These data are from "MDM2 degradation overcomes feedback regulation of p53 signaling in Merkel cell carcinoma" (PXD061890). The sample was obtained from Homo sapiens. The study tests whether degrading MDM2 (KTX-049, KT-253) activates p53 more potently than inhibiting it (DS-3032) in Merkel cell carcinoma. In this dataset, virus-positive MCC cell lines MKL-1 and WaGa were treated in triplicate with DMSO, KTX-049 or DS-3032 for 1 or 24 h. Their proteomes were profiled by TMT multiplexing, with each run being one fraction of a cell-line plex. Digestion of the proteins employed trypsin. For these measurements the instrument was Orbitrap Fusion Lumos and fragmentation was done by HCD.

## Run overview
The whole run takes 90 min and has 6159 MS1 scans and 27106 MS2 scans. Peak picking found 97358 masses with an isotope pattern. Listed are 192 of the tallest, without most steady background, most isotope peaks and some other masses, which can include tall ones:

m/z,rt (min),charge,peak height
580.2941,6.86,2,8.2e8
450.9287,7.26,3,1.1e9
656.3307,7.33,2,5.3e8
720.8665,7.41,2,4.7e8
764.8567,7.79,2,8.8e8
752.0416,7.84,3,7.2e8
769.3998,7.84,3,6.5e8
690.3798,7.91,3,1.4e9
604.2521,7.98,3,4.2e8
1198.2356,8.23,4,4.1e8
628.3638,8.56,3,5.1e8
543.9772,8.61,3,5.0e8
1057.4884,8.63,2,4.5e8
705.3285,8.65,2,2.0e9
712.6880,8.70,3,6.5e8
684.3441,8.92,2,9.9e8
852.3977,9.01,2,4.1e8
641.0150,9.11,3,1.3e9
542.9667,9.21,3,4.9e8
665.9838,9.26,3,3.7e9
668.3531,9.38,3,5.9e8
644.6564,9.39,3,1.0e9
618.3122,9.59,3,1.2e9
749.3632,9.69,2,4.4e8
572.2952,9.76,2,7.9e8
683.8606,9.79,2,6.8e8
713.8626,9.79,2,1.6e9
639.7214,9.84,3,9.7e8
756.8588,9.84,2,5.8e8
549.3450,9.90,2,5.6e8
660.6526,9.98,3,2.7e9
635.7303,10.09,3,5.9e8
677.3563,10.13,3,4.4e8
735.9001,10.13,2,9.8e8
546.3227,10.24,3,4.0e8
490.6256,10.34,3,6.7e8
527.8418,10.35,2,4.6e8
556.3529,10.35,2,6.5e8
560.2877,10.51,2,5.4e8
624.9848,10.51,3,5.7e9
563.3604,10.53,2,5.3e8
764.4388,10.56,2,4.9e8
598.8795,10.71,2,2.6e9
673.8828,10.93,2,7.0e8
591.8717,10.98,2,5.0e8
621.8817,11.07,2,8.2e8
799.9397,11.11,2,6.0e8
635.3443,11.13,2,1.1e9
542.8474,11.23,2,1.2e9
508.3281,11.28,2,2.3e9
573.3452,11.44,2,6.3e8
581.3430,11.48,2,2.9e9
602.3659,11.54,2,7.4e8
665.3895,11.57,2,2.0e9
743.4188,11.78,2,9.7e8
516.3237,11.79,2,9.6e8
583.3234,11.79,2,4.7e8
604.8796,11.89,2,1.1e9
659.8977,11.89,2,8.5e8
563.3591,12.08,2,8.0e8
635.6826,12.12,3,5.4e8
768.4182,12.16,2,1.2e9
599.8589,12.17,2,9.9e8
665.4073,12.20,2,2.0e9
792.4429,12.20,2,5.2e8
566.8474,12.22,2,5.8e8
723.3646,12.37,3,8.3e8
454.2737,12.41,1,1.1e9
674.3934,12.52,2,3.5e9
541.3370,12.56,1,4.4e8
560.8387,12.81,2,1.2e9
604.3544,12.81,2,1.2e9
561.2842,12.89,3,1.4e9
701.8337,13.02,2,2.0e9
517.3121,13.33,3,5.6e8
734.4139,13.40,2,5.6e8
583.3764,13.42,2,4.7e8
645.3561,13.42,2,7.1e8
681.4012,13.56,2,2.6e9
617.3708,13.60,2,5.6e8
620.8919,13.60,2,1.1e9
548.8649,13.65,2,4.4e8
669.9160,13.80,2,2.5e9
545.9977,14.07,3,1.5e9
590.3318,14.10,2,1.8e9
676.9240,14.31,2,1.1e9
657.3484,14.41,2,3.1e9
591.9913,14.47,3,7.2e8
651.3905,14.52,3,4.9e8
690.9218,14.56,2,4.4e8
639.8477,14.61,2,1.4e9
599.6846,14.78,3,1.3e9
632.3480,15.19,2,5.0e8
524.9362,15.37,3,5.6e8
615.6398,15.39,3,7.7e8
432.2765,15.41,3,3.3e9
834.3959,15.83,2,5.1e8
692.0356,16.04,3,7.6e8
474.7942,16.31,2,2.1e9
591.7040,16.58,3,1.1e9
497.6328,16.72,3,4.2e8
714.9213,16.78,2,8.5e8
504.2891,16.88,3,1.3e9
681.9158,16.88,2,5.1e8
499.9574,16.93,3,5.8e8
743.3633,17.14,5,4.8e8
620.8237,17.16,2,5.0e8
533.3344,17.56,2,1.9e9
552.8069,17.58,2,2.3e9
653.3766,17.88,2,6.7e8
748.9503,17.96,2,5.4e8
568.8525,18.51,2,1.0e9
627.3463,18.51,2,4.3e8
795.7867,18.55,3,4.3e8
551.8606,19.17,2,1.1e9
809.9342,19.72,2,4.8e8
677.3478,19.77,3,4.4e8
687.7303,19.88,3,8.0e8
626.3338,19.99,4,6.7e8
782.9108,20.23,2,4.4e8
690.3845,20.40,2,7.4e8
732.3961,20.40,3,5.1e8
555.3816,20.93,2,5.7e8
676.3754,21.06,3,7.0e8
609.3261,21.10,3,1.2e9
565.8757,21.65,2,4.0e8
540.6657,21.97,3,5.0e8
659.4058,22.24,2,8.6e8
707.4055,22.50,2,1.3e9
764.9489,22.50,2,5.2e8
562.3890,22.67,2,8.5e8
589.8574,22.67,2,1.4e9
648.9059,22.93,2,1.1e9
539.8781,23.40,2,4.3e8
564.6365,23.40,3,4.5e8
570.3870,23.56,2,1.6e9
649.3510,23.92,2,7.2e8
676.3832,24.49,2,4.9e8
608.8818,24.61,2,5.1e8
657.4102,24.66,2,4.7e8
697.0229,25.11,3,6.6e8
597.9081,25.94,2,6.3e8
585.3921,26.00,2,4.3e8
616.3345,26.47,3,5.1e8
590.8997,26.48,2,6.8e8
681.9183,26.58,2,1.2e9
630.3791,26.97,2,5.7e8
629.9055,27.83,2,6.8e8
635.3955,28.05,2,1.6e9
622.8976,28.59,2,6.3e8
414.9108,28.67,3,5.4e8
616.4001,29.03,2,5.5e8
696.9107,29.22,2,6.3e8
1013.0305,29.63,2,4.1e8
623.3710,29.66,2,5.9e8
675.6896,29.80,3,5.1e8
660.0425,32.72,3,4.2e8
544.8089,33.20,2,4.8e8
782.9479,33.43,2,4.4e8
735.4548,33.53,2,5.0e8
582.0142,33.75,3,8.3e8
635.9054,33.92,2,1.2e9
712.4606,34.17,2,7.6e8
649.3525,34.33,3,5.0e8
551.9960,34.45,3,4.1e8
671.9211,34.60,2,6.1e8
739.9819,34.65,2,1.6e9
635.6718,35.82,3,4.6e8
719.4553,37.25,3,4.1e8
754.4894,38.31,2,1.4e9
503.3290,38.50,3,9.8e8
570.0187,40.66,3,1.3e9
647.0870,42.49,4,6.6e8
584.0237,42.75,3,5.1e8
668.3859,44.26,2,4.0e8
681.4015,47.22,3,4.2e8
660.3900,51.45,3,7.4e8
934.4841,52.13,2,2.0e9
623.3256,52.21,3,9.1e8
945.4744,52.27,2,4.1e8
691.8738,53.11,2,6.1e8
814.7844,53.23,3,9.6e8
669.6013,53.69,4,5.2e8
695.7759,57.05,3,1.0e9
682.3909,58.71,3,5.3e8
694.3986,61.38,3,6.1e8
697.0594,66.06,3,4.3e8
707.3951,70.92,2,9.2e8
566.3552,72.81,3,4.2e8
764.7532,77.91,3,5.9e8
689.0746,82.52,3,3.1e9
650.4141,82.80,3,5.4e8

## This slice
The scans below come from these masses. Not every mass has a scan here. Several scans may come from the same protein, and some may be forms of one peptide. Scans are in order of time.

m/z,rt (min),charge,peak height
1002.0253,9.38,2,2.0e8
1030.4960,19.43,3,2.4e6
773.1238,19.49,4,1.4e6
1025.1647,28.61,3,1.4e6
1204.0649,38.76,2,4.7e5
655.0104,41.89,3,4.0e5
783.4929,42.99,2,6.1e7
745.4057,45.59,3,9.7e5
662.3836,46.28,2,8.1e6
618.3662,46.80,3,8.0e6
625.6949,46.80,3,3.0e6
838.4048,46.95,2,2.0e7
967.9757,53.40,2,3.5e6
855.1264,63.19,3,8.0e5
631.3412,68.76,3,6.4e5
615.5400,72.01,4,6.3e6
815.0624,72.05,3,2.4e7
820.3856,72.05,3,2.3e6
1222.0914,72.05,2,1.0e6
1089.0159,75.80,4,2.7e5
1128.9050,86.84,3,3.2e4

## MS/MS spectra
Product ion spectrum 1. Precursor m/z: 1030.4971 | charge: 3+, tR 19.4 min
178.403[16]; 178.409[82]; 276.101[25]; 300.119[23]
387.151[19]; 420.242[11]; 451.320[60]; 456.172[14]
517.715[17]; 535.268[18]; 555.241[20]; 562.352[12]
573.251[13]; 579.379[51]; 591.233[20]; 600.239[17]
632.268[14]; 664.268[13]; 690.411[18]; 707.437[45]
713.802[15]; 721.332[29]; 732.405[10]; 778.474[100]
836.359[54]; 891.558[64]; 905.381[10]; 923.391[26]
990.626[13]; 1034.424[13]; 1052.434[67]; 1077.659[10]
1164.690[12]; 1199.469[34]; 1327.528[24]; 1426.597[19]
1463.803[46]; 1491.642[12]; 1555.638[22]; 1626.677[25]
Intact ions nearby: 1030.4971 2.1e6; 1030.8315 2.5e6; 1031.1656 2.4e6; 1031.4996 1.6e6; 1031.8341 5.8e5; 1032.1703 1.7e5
What each peak is: 276.10 (internal M[Oxidation]Q) | 300.12 (internal PSD) | 387.15 (internal PSDS) | 420.24 (b1) | 451.32 (y1) | 535.27 (b2) | 562.35 (y2-NH3) | 573.25 (internal PSDSSV) | 579.38 (y2) | 690.41 (y3-NH3) | 707.44 (y3) | 721.33 (b4) | 732.41 (y11++) | 778.47 (y4) | 836.36 (b5) | 891.56 (y5) | 905.38 (b6-H2O) | 923.39 (b6) | 990.63 (y6) | 1034.42 (b7-H2O) | 1052.43 (b7) | 1077.66 (y7) | 1164.69 (y8) | 1199.47 (b8) | 1327.53 (b9) | 1426.60 (b10) | 1463.80 (y11) | 1491.64 (b11-CH4SO) | 1555.64 (b11) | 1626.68 (b12)
Proposed sequence: [TMTpro]-DDGEDSEM[Oxidation]QVEAPSDSSVIAQQK[TMTpro] (0.99)
From: Cleavage and polyadenylation specificity factor subunit 2 (CPSF2, Q9P2I0)

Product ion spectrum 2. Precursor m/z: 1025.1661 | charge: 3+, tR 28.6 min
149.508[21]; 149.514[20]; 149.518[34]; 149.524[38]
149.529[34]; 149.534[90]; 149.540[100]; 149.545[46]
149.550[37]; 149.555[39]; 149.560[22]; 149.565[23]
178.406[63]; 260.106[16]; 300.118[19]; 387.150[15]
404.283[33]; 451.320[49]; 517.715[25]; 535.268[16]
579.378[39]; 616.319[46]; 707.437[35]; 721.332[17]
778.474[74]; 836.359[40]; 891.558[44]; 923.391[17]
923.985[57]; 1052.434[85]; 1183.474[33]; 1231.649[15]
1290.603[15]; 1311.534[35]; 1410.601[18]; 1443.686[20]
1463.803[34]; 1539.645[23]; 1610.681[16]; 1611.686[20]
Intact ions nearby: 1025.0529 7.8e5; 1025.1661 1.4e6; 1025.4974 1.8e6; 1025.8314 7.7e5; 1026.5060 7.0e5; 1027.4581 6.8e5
Compared with scan 1, the neutral mass is about 15.99 Da lighter. Recurring here: scan 1's b6, b7, y1, y2, y3, y4, y5 and y11. Shifted by that mass: scan 1's b8 to 1183.47, b9 to 1311.53, b10 to 1410.60, b11 to 1539.65, b12 to 1610.68.
What each peak is: 260.11 (internal MQ) | 300.12 (internal PSD) | 387.15 (internal PSDS) | 451.32 (y1) | 535.27 (b2) | 579.38 (y2) | 707.44 (y3) | 721.33 (b4) | 778.47 (y4) | 836.36 (b5) | 891.56 (y5) | 923.39 (b6) | 1052.43 (b7) | 1183.47 (b8) | 1311.53 (b9) | 1410.60 (b10) | 1463.80 (y11) | 1539.65 (b11) | 1610.68 (b12) | 1611.69 (b12 M+1)
Proposed sequence: [TMTpro]-DDGEDSEMQVEAPSDSSVIAQQK[TMTpro] (0.99)
From: Cleavage and polyadenylation specificity factor subunit 2 (CPSF2, Q9P2I0)

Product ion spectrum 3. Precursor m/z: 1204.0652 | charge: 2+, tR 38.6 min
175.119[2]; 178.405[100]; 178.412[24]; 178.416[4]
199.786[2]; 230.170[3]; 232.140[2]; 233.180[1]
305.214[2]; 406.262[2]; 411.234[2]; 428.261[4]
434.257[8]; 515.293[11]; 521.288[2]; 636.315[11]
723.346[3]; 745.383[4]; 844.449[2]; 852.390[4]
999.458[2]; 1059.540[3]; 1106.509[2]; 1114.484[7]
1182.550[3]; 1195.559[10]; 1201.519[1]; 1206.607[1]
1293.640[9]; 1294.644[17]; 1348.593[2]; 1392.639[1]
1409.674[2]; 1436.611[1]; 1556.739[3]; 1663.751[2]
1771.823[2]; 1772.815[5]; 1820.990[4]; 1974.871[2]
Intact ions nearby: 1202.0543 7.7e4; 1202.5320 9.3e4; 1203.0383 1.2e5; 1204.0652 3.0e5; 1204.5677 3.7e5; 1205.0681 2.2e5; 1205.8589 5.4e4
What each peak is: 175.12 (y1) | 232.14 (y2) | 305.21 (whole tag) | 406.26 (a1) | 411.23 (y4-NH3) | 428.26 (y4) | 434.26 (b1) | 515.29 (y5) | 521.29 (b2) | 636.32 (b3) | 723.35 (b4) | 745.38 (y7) | 844.45 (y8) | 852.39 (b5) | 999.46 (b6) | 1059.54 (y10) | 1114.48 (b7) | 1195.56 (precursor-NH3++) | 1201.52 (b8) | 1206.61 (y11) | 1293.64 (y12) | 1348.59 (b9) | 1771.82 (y16)
Proposed sequence: [TMTpro]-ESDSEFDSFSQVTESPVGR (0.99)
From: PAN2-PAN3 deadenylation complex catalytic subunit PAN2 (PAN2, Q504Q3)

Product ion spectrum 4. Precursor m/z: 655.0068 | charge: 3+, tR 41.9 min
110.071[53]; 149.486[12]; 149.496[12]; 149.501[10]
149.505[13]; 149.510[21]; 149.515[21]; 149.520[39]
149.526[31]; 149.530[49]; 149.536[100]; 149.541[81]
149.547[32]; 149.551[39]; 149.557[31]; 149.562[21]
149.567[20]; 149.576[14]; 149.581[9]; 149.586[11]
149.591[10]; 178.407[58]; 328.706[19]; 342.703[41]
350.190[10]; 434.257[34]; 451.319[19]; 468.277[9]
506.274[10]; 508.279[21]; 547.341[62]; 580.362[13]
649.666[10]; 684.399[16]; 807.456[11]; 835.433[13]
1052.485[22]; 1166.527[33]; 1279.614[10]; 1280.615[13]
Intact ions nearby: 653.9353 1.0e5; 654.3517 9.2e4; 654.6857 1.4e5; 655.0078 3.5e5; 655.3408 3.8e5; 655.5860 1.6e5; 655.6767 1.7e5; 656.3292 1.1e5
What each peak is: 110.07 (H immonium) | 342.70 (b3++) | 434.26 (b1) | 506.27 (y4) | 547.34 (b2) | 684.40 (b3) | 835.43 (y7) | 1052.49 (y9) | 1166.53 (y10) | 1279.61 (y11) | 1280.62 (y11 M+1)
Proposed sequence: [TMTpro]-EIHLNGC[Carbamidomethyl]SLEMLSR (0.99)
From: Cleavage and polyadenylation specificity factor subunit 2 (CPSF2, Q9P2I0)

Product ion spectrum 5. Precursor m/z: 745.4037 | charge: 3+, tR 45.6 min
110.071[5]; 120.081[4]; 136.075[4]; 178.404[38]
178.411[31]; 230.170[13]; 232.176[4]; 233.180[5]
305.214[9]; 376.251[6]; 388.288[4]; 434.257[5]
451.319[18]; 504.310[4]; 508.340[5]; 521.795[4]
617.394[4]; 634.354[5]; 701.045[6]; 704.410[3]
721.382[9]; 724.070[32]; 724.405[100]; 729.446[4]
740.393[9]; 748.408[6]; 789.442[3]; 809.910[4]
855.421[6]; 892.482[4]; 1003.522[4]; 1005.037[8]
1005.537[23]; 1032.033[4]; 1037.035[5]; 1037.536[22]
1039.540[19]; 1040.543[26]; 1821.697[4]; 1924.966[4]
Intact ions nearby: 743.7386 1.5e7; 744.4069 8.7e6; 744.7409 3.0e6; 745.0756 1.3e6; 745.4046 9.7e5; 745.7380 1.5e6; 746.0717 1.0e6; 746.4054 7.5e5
What each peak is: 305.21 (whole tag) | 451.32 (y1) | 508.34 (y2) | 521.80 (y7++) | 721.38 (y11++) | 724.07 (precursor-CH4SO+++) | 729.45 (b4-CH4SO)
Proposed sequence: [TMTpro]-M[Oxidation]LIDAQAEAAEQLGK[TMTpro] plus a sodium ion in place of a proton (+21.982 Da), site not determined (0.40)
From: Rap1 GTPase-GDP dissociation stimulator 1 (RAP1GDS1, P52306), if the peptide is right

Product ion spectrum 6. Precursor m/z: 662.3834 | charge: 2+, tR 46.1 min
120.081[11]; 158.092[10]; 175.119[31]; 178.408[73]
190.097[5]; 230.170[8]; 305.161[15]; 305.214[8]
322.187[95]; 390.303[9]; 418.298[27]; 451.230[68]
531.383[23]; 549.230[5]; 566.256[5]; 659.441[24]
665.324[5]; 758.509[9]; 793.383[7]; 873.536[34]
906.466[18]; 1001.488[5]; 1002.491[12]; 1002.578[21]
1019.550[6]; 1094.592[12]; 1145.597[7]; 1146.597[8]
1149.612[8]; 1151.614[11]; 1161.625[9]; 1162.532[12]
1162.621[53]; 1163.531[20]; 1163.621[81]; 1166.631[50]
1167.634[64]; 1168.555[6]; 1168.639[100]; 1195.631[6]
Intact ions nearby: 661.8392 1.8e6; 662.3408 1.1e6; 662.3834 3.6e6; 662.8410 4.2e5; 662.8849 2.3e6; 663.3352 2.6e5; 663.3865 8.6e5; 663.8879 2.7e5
What each peak is: 120.08 (F immonium) | 158.09 (y1-NH3) | 175.12 (y1) | 305.16 (y2-NH3) | 305.21 (whole tag) | 322.19 (y2) | 390.30 (a1) | 418.30 (b1) | 451.23 (y3) | 531.38 (b2) | 549.23 (y4-NH3) | 566.26 (y4) | 659.44 (b3) | 665.32 (y5) | 758.51 (b4) | 793.38 (y6) | 873.54 (b5) | 906.47 (y7) | 1002.58 (b6)
Proposed sequence: [TMTpro]-LLQVDEFR (0.99)
From: Cleavage and polyadenylation specificity factor subunit 2 (CPSF2, Q9P2I0)

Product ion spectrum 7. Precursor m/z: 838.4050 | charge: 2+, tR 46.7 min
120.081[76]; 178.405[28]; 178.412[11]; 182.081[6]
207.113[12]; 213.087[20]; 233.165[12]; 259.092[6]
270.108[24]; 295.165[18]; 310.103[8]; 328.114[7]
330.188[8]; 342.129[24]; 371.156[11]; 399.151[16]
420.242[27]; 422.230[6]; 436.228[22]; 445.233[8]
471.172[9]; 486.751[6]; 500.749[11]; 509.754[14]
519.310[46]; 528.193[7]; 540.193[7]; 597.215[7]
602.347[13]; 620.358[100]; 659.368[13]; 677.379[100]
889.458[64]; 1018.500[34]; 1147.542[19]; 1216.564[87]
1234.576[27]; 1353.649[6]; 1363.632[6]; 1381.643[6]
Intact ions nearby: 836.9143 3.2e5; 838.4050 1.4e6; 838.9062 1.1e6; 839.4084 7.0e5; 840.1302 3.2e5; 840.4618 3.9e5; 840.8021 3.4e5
What each peak is: 120.08 (F immonium) | 182.08 (y1) | 213.09 (internal PD) | 259.09 (internal EE) | 270.11 (internal GPD) | 295.17 (y2) | 342.13 (internal PDE) | 371.16 (internal TGPD) | 399.15 (internal GPDE) | 420.24 (b1) | 471.17 (internal PDEE) | 519.31 (b2) | 602.35 (b3-H2O) | 620.36 (b3) | 659.37 (b4-H2O) | 677.38 (b4) | 889.46 (b6) | 1018.50 (b7) | 1147.54 (b8) | 1216.56 (b9-H2O) | 1234.58 (b9) | 1353.65 (a10) | 1363.63 (b10-H2O) | 1381.64 (b10)
Proposed sequence: [TMTpro]-DVTGPDEESFLY (0.99)
From: Gamma-glutamylcyclotransferase (GGCT, O75223)

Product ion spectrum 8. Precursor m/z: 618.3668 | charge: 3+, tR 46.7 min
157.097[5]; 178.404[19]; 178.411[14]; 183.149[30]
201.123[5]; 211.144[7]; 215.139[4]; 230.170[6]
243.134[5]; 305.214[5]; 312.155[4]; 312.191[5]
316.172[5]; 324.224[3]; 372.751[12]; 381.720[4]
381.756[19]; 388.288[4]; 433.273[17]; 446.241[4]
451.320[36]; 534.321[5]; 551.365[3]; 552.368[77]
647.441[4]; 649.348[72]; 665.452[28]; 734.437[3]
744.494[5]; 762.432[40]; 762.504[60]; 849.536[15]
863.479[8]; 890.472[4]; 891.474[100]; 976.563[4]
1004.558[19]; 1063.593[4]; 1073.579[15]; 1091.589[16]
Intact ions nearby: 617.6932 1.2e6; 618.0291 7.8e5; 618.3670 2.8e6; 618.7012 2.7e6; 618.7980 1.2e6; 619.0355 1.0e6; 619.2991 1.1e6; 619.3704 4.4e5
What each peak is: 183.15 (internal PL-CO) | 201.12 (internal LS) | 211.14 (internal PL) | 215.14 (internal LT) | 243.13 (internal LE) | 305.21 (whole tag) | 312.19 (internal PLT) | 324.22 (y3-H2O++) | 372.75 (y4-H2O++) | 381.76 (y4++) | 433.27 (b1) | 451.32 (y1) | 534.32 (b2) | 552.37 (y2) | 647.44 (y3-H2O) | 649.35 (b3) | 665.45 (y3) | 734.44 (a4) | 744.49 (y4-H2O) | 762.43 (b4) | 762.50 (y4) | 849.54 (y5) | 863.48 (a5) | 891.47 (b5) | 976.56 (a6) | 1004.56 (b6) | 1063.59 (a7) | 1073.58 (b7-H2O) | 1091.59 (b7)
Proposed sequence: [TMTpro]-QTDLELSPLTK[TMTpro] (0.99)
From: Spindle and kinetochore-associated protein 2 (SKA2, Q8WVK7)

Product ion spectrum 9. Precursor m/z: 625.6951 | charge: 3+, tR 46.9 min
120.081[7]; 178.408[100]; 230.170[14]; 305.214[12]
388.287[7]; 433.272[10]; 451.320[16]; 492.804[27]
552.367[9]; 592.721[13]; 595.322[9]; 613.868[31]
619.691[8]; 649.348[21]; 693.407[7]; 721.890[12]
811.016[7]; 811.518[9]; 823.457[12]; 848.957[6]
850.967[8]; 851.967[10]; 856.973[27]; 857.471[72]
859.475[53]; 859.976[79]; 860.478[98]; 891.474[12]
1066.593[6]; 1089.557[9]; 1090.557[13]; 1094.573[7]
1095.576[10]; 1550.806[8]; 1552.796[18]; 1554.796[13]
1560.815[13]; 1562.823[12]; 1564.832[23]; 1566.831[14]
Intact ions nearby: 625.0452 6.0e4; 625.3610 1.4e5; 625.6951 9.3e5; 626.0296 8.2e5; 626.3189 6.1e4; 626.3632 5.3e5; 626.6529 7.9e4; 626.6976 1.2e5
What each peak is: no assignments
Proposed sequence: none found

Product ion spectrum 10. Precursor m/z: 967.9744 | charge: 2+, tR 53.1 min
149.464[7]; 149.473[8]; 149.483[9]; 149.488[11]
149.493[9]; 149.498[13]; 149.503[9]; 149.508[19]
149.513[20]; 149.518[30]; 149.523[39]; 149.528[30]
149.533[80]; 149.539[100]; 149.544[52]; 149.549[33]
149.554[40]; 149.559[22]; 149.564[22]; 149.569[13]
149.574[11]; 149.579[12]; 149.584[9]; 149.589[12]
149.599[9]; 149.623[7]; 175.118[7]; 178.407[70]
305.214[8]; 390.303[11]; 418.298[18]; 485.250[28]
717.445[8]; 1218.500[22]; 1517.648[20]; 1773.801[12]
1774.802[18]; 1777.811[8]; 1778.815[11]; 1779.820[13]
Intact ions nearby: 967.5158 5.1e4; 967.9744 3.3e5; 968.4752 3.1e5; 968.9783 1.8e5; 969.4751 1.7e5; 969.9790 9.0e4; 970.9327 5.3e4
What each peak is: 175.12 (y1) | 305.21 (whole tag) | 390.30 (a1) | 418.30 (b1) | 485.25 (y3) | 717.45 (b4) | 1218.50 (y9) | 1517.65 (y12)
Proposed sequence: [TMTpro]-IGLEGC[Carbamidomethyl]LC[Carbamidomethyl]QDFYR (0.90)
From: Cleavage and polyadenylation specificity factor subunit 2 (CPSF2, Q9P2I0)

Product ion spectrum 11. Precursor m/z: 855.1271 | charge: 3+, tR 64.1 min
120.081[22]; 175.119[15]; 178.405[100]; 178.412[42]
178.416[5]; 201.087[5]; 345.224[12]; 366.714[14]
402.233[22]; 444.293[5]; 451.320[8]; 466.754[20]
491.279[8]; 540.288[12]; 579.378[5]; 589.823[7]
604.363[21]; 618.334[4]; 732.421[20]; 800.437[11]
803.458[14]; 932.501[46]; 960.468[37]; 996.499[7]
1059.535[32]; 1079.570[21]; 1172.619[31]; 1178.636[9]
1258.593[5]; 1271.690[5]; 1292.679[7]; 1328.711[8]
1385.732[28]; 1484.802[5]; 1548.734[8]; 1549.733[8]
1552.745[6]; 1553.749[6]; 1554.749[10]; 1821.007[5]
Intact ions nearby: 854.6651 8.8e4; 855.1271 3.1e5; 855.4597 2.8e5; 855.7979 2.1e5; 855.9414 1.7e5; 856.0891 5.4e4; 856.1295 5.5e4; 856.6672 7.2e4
What each peak is: 120.08 (F immonium) | 175.12 (y1) | 201.09 (internal AE) | 345.22 (y3) | 444.29 (y4) | 491.28 (b2) | 604.36 (b3) | 732.42 (b4) | 800.44 (y7) | 803.46 (b5) | 932.50 (b6) | 960.47 (y8) | 1059.54 (y9) | 1079.57 (b7) | 1172.62 (y10) | 1178.64 (b8) | 1271.69 (y11) | 1292.68 (b10) | 1328.71 (y12) | 1385.73 (y13) | 1484.80 (y14)
Proposed sequence: [TMTpro]-EGIQAEFVGGVLVC[Carbamidomethyl]NNQVAVR (0.99)
From: Cleavage and polyadenylation specificity factor subunit 2 (CPSF2, Q9P2I0)

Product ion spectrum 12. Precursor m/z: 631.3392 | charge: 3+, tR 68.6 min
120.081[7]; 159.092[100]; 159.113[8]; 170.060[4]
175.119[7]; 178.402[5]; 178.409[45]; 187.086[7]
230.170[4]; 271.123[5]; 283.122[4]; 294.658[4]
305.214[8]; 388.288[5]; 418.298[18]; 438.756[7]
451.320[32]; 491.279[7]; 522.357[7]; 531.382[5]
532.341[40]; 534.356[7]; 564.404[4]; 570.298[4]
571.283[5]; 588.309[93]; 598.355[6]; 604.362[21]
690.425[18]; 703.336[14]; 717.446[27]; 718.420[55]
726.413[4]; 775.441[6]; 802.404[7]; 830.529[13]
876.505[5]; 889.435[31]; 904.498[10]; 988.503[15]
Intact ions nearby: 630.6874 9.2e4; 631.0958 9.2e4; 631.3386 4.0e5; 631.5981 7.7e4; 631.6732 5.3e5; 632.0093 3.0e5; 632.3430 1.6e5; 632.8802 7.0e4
What each peak is: 159.09 (W immonium) | 175.12 (y1) | 294.66 (y5++) | 305.21 (whole tag) | 418.30 (b1) | 532.34 (b2) | 570.30 (y5-H2O) | 571.28 (y5-NH3) | 588.31 (y5) | 690.43 (a3) | 703.34 (y6) | 718.42 (b3) | 802.40 (y7) | 876.51 (a4) | 889.44 (y8) | 904.50 (b4) | 988.50 (y9)
Proposed sequence: [TMTpro]-LNWWVSVDPTSQR (0.99)
From: OTU domain-containing protein 7B (OTUD7B, Q6GQQ9)

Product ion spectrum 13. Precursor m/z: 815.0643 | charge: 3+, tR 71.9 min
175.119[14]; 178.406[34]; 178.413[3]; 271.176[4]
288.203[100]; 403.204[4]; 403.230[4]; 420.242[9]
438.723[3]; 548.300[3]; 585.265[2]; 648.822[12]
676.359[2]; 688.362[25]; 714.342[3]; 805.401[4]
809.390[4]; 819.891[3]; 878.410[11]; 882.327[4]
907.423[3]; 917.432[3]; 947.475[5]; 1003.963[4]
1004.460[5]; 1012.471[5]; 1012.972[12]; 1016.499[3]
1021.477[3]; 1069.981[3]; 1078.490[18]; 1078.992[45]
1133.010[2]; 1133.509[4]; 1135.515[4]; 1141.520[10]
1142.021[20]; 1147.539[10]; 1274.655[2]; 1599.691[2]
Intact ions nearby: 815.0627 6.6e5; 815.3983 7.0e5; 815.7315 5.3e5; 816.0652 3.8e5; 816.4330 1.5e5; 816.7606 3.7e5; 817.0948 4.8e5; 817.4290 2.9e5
What each peak is: 175.12 (y1) | 271.18 (y2-NH3) | 288.20 (y2) | 403.23 (y3) | 420.24 (b1) | 548.30 (b2) | 676.36 (b3) | 688.36 (y6) | 805.40 (b4) | 809.39 (precursor-NH3+++) | 819.89 (y15++) | 917.43 (y8) | 947.48 (b6) | 1003.96 (y18-NH3++) | 1004.46 (y18-NH3++ M+1) | 1012.47 (y18++) | 1012.97 (y18++ M+1) | 1016.50 (y9) | 1147.54 (y10)
Proposed sequence: [TMTpro]-DQQEAALVDMVNDGVEDLR plus a sodium ion in place of a proton (+21.982 Da), site not determined (0.90)
From: Glutathione S-transferase P (GSTP1, P09211)

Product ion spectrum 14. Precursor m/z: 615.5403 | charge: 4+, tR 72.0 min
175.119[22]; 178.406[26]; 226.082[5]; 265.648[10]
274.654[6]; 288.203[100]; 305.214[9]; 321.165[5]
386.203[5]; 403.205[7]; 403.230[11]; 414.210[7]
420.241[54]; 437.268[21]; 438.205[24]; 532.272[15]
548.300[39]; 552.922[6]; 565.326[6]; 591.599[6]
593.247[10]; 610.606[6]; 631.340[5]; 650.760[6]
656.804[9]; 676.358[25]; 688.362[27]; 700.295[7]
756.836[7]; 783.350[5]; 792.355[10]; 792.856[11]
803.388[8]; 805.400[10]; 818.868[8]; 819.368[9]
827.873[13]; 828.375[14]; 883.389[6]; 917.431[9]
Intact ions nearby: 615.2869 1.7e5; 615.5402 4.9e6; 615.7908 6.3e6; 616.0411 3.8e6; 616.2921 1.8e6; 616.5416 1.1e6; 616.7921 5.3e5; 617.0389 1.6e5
Relative to scan 13, this peptide measures about 15.96 Da heavier. The peaks in common include that scan's b2, b3, b4, y1, y2, y3, y6 and y8. Shifted by that mass, divided by the ion's charge: that scan's y15++ to 827.87.
What each peak is: 175.12 (y1) | 288.20 (y2) | 305.21 (whole tag) | 386.20 (y3-NH3) | 403.23 (y3) | 420.24 (b1) | 532.27 (y4) | 548.30 (b2) | 631.34 (y5) | 650.76 (y11++) | 676.36 (b3) | 688.36 (y6) | 700.30 (y12++) | 756.84 (y13++) | 783.35 (y14-H2O++) | 792.36 (y14++) | 792.86 (y14++ M+1) | 803.39 (y7) | 805.40 (b4) | 818.87 (y15-H2O++) | 819.37 (y15-NH3++) | 827.87 (y15++) | 828.38 (y15++ M+1) | 883.39 (y16-H2O++) | 917.43 (y8)
Proposed sequence: [TMTpro]-DQQEAALVDMVNDGVEDLR, carrying a calcium ion in place of two protons (+37.947 Da) at an undetermined site (0.90)
From: Glutathione S-transferase P (GSTP1, P09211)

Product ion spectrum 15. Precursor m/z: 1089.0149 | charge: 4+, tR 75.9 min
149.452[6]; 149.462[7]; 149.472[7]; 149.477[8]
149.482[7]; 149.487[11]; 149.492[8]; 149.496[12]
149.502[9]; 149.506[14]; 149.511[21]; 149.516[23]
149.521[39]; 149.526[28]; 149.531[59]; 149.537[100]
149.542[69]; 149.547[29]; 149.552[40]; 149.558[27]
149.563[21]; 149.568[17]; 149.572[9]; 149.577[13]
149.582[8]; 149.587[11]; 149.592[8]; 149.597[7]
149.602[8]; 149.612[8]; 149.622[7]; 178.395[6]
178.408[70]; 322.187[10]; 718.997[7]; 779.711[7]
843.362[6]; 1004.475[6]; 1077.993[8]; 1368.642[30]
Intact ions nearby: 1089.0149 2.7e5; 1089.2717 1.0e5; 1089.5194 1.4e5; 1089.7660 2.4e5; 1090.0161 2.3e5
What each peak is: 322.19 (y2) | 719.00 (b19+++) | 843.36 (y6) | 1004.48 (b18++) | 1077.99 (b19++) | 1368.64 (y11)
Proposed sequence: [TMTpro]-SHVSSNGGGGGSNEHPLEM[Oxidation]PIC[Carbamidomethyl]AFQLPDLTVYNEDFR picked at isotope +1 (0.60)
From: OTU domain-containing protein 7B (OTUD7B, Q6GQQ9), if the peptide is right

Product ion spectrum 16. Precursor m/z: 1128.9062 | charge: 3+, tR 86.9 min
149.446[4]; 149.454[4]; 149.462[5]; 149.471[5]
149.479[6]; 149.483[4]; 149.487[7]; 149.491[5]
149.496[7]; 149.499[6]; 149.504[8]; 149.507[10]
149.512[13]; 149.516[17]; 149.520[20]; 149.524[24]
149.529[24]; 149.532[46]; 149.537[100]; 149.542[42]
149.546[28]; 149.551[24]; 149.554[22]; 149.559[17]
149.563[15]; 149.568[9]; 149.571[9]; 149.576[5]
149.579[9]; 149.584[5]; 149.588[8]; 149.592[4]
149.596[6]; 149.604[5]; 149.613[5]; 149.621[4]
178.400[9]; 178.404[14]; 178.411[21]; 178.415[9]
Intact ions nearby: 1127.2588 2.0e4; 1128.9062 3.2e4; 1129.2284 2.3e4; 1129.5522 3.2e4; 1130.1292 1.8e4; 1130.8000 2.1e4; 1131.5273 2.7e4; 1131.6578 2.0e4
What each peak is: no assignments
Proposed sequence: unidentified

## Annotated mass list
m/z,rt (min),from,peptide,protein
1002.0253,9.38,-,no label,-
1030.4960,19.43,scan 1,[TMTpro]-DDGEDSEM[Oxidation]QVEAPSDSSVIAQQK[TMTpro],CPSF2
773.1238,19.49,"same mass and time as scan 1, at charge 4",[TMTpro]-DDGEDSEM[Oxidation]QVEAPSDSSVIAQQK[TMTpro],CPSF2
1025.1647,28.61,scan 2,[TMTpro]-DDGEDSEMQVEAPSDSSVIAQQK[TMTpro],CPSF2
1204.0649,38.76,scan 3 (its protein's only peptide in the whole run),[TMTpro]-ESDSEFDSFSQVTESPVGR,PAN2 (rests on one peptide)
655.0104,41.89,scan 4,[TMTpro]-EIHLNGC[Carbamidomethyl]SLEMLSR,CPSF2
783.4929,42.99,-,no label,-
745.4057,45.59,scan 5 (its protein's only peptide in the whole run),[TMTpro]-M[Oxidation]LIDAQAEAAEQLGK[TMTpro] with a sodium ion in place of a proton (+21.982 Da) (unlocalised) (only a guess),"RAP1GDS1, if the peptide is right (rests on one peptide)"
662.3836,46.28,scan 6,[TMTpro]-LLQVDEFR,CPSF2
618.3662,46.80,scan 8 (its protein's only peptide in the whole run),[TMTpro]-QTDLELSPLTK[TMTpro],SKA2 (rests on one peptide)
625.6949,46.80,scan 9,no label,-
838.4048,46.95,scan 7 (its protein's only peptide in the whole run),[TMTpro]-DVTGPDEESFLY,GGCT (rests on one peptide)
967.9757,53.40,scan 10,[TMTpro]-IGLEGC[Carbamidomethyl]LC[Carbamidomethyl]QDFYR,CPSF2
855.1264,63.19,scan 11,[TMTpro]-EGIQAEFVGGVLVC[Carbamidomethyl]NNQVAVR,CPSF2
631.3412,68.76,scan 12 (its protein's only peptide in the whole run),[TMTpro]-LNWWVSVDPTSQR,OTUD7B (rests on one peptide)
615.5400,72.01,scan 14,[TMTpro]-DQQEAALVDMVNDGVEDLR + a calcium ion in place of two protons (+37.947 Da) (site open),GSTP1
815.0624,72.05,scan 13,[TMTpro]-DQQEAALVDMVNDGVEDLR with a sodium ion in place of a proton (+21.982 Da); the site is not settled,GSTP1
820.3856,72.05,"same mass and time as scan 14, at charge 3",[TMTpro]-DQQEAALVDMVNDGVEDLR with a calcium ion in place of two protons (+37.947 Da); the site is not settled,GSTP1
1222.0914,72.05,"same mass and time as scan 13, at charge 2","[TMTpro]-DQQEAALVDMVNDGVEDLR plus a sodium ion in place of a proton (+21.982 Da), site not determined",GSTP1
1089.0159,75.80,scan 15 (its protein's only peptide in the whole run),[TMTpro]-SHVSSNGGGGGSNEHPLEM[Oxidation]PIC[Carbamidomethyl]AFQLPDLTVYNEDFR picked at isotope +1 (uncertain),"OTUD7B, if the peptide is right (rests on one peptide)"
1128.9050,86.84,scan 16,no label,-

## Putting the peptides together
- Scans 1, 2, 4, 6, 10 and 11: 5 peptides of Cleavage and polyadenylation specificity factor subunit 2 (CPSF2, Q9P2I0). These scans cover residues 22-29, 181-194, 655-677, 731-751 and 758-770 of its 782 residues.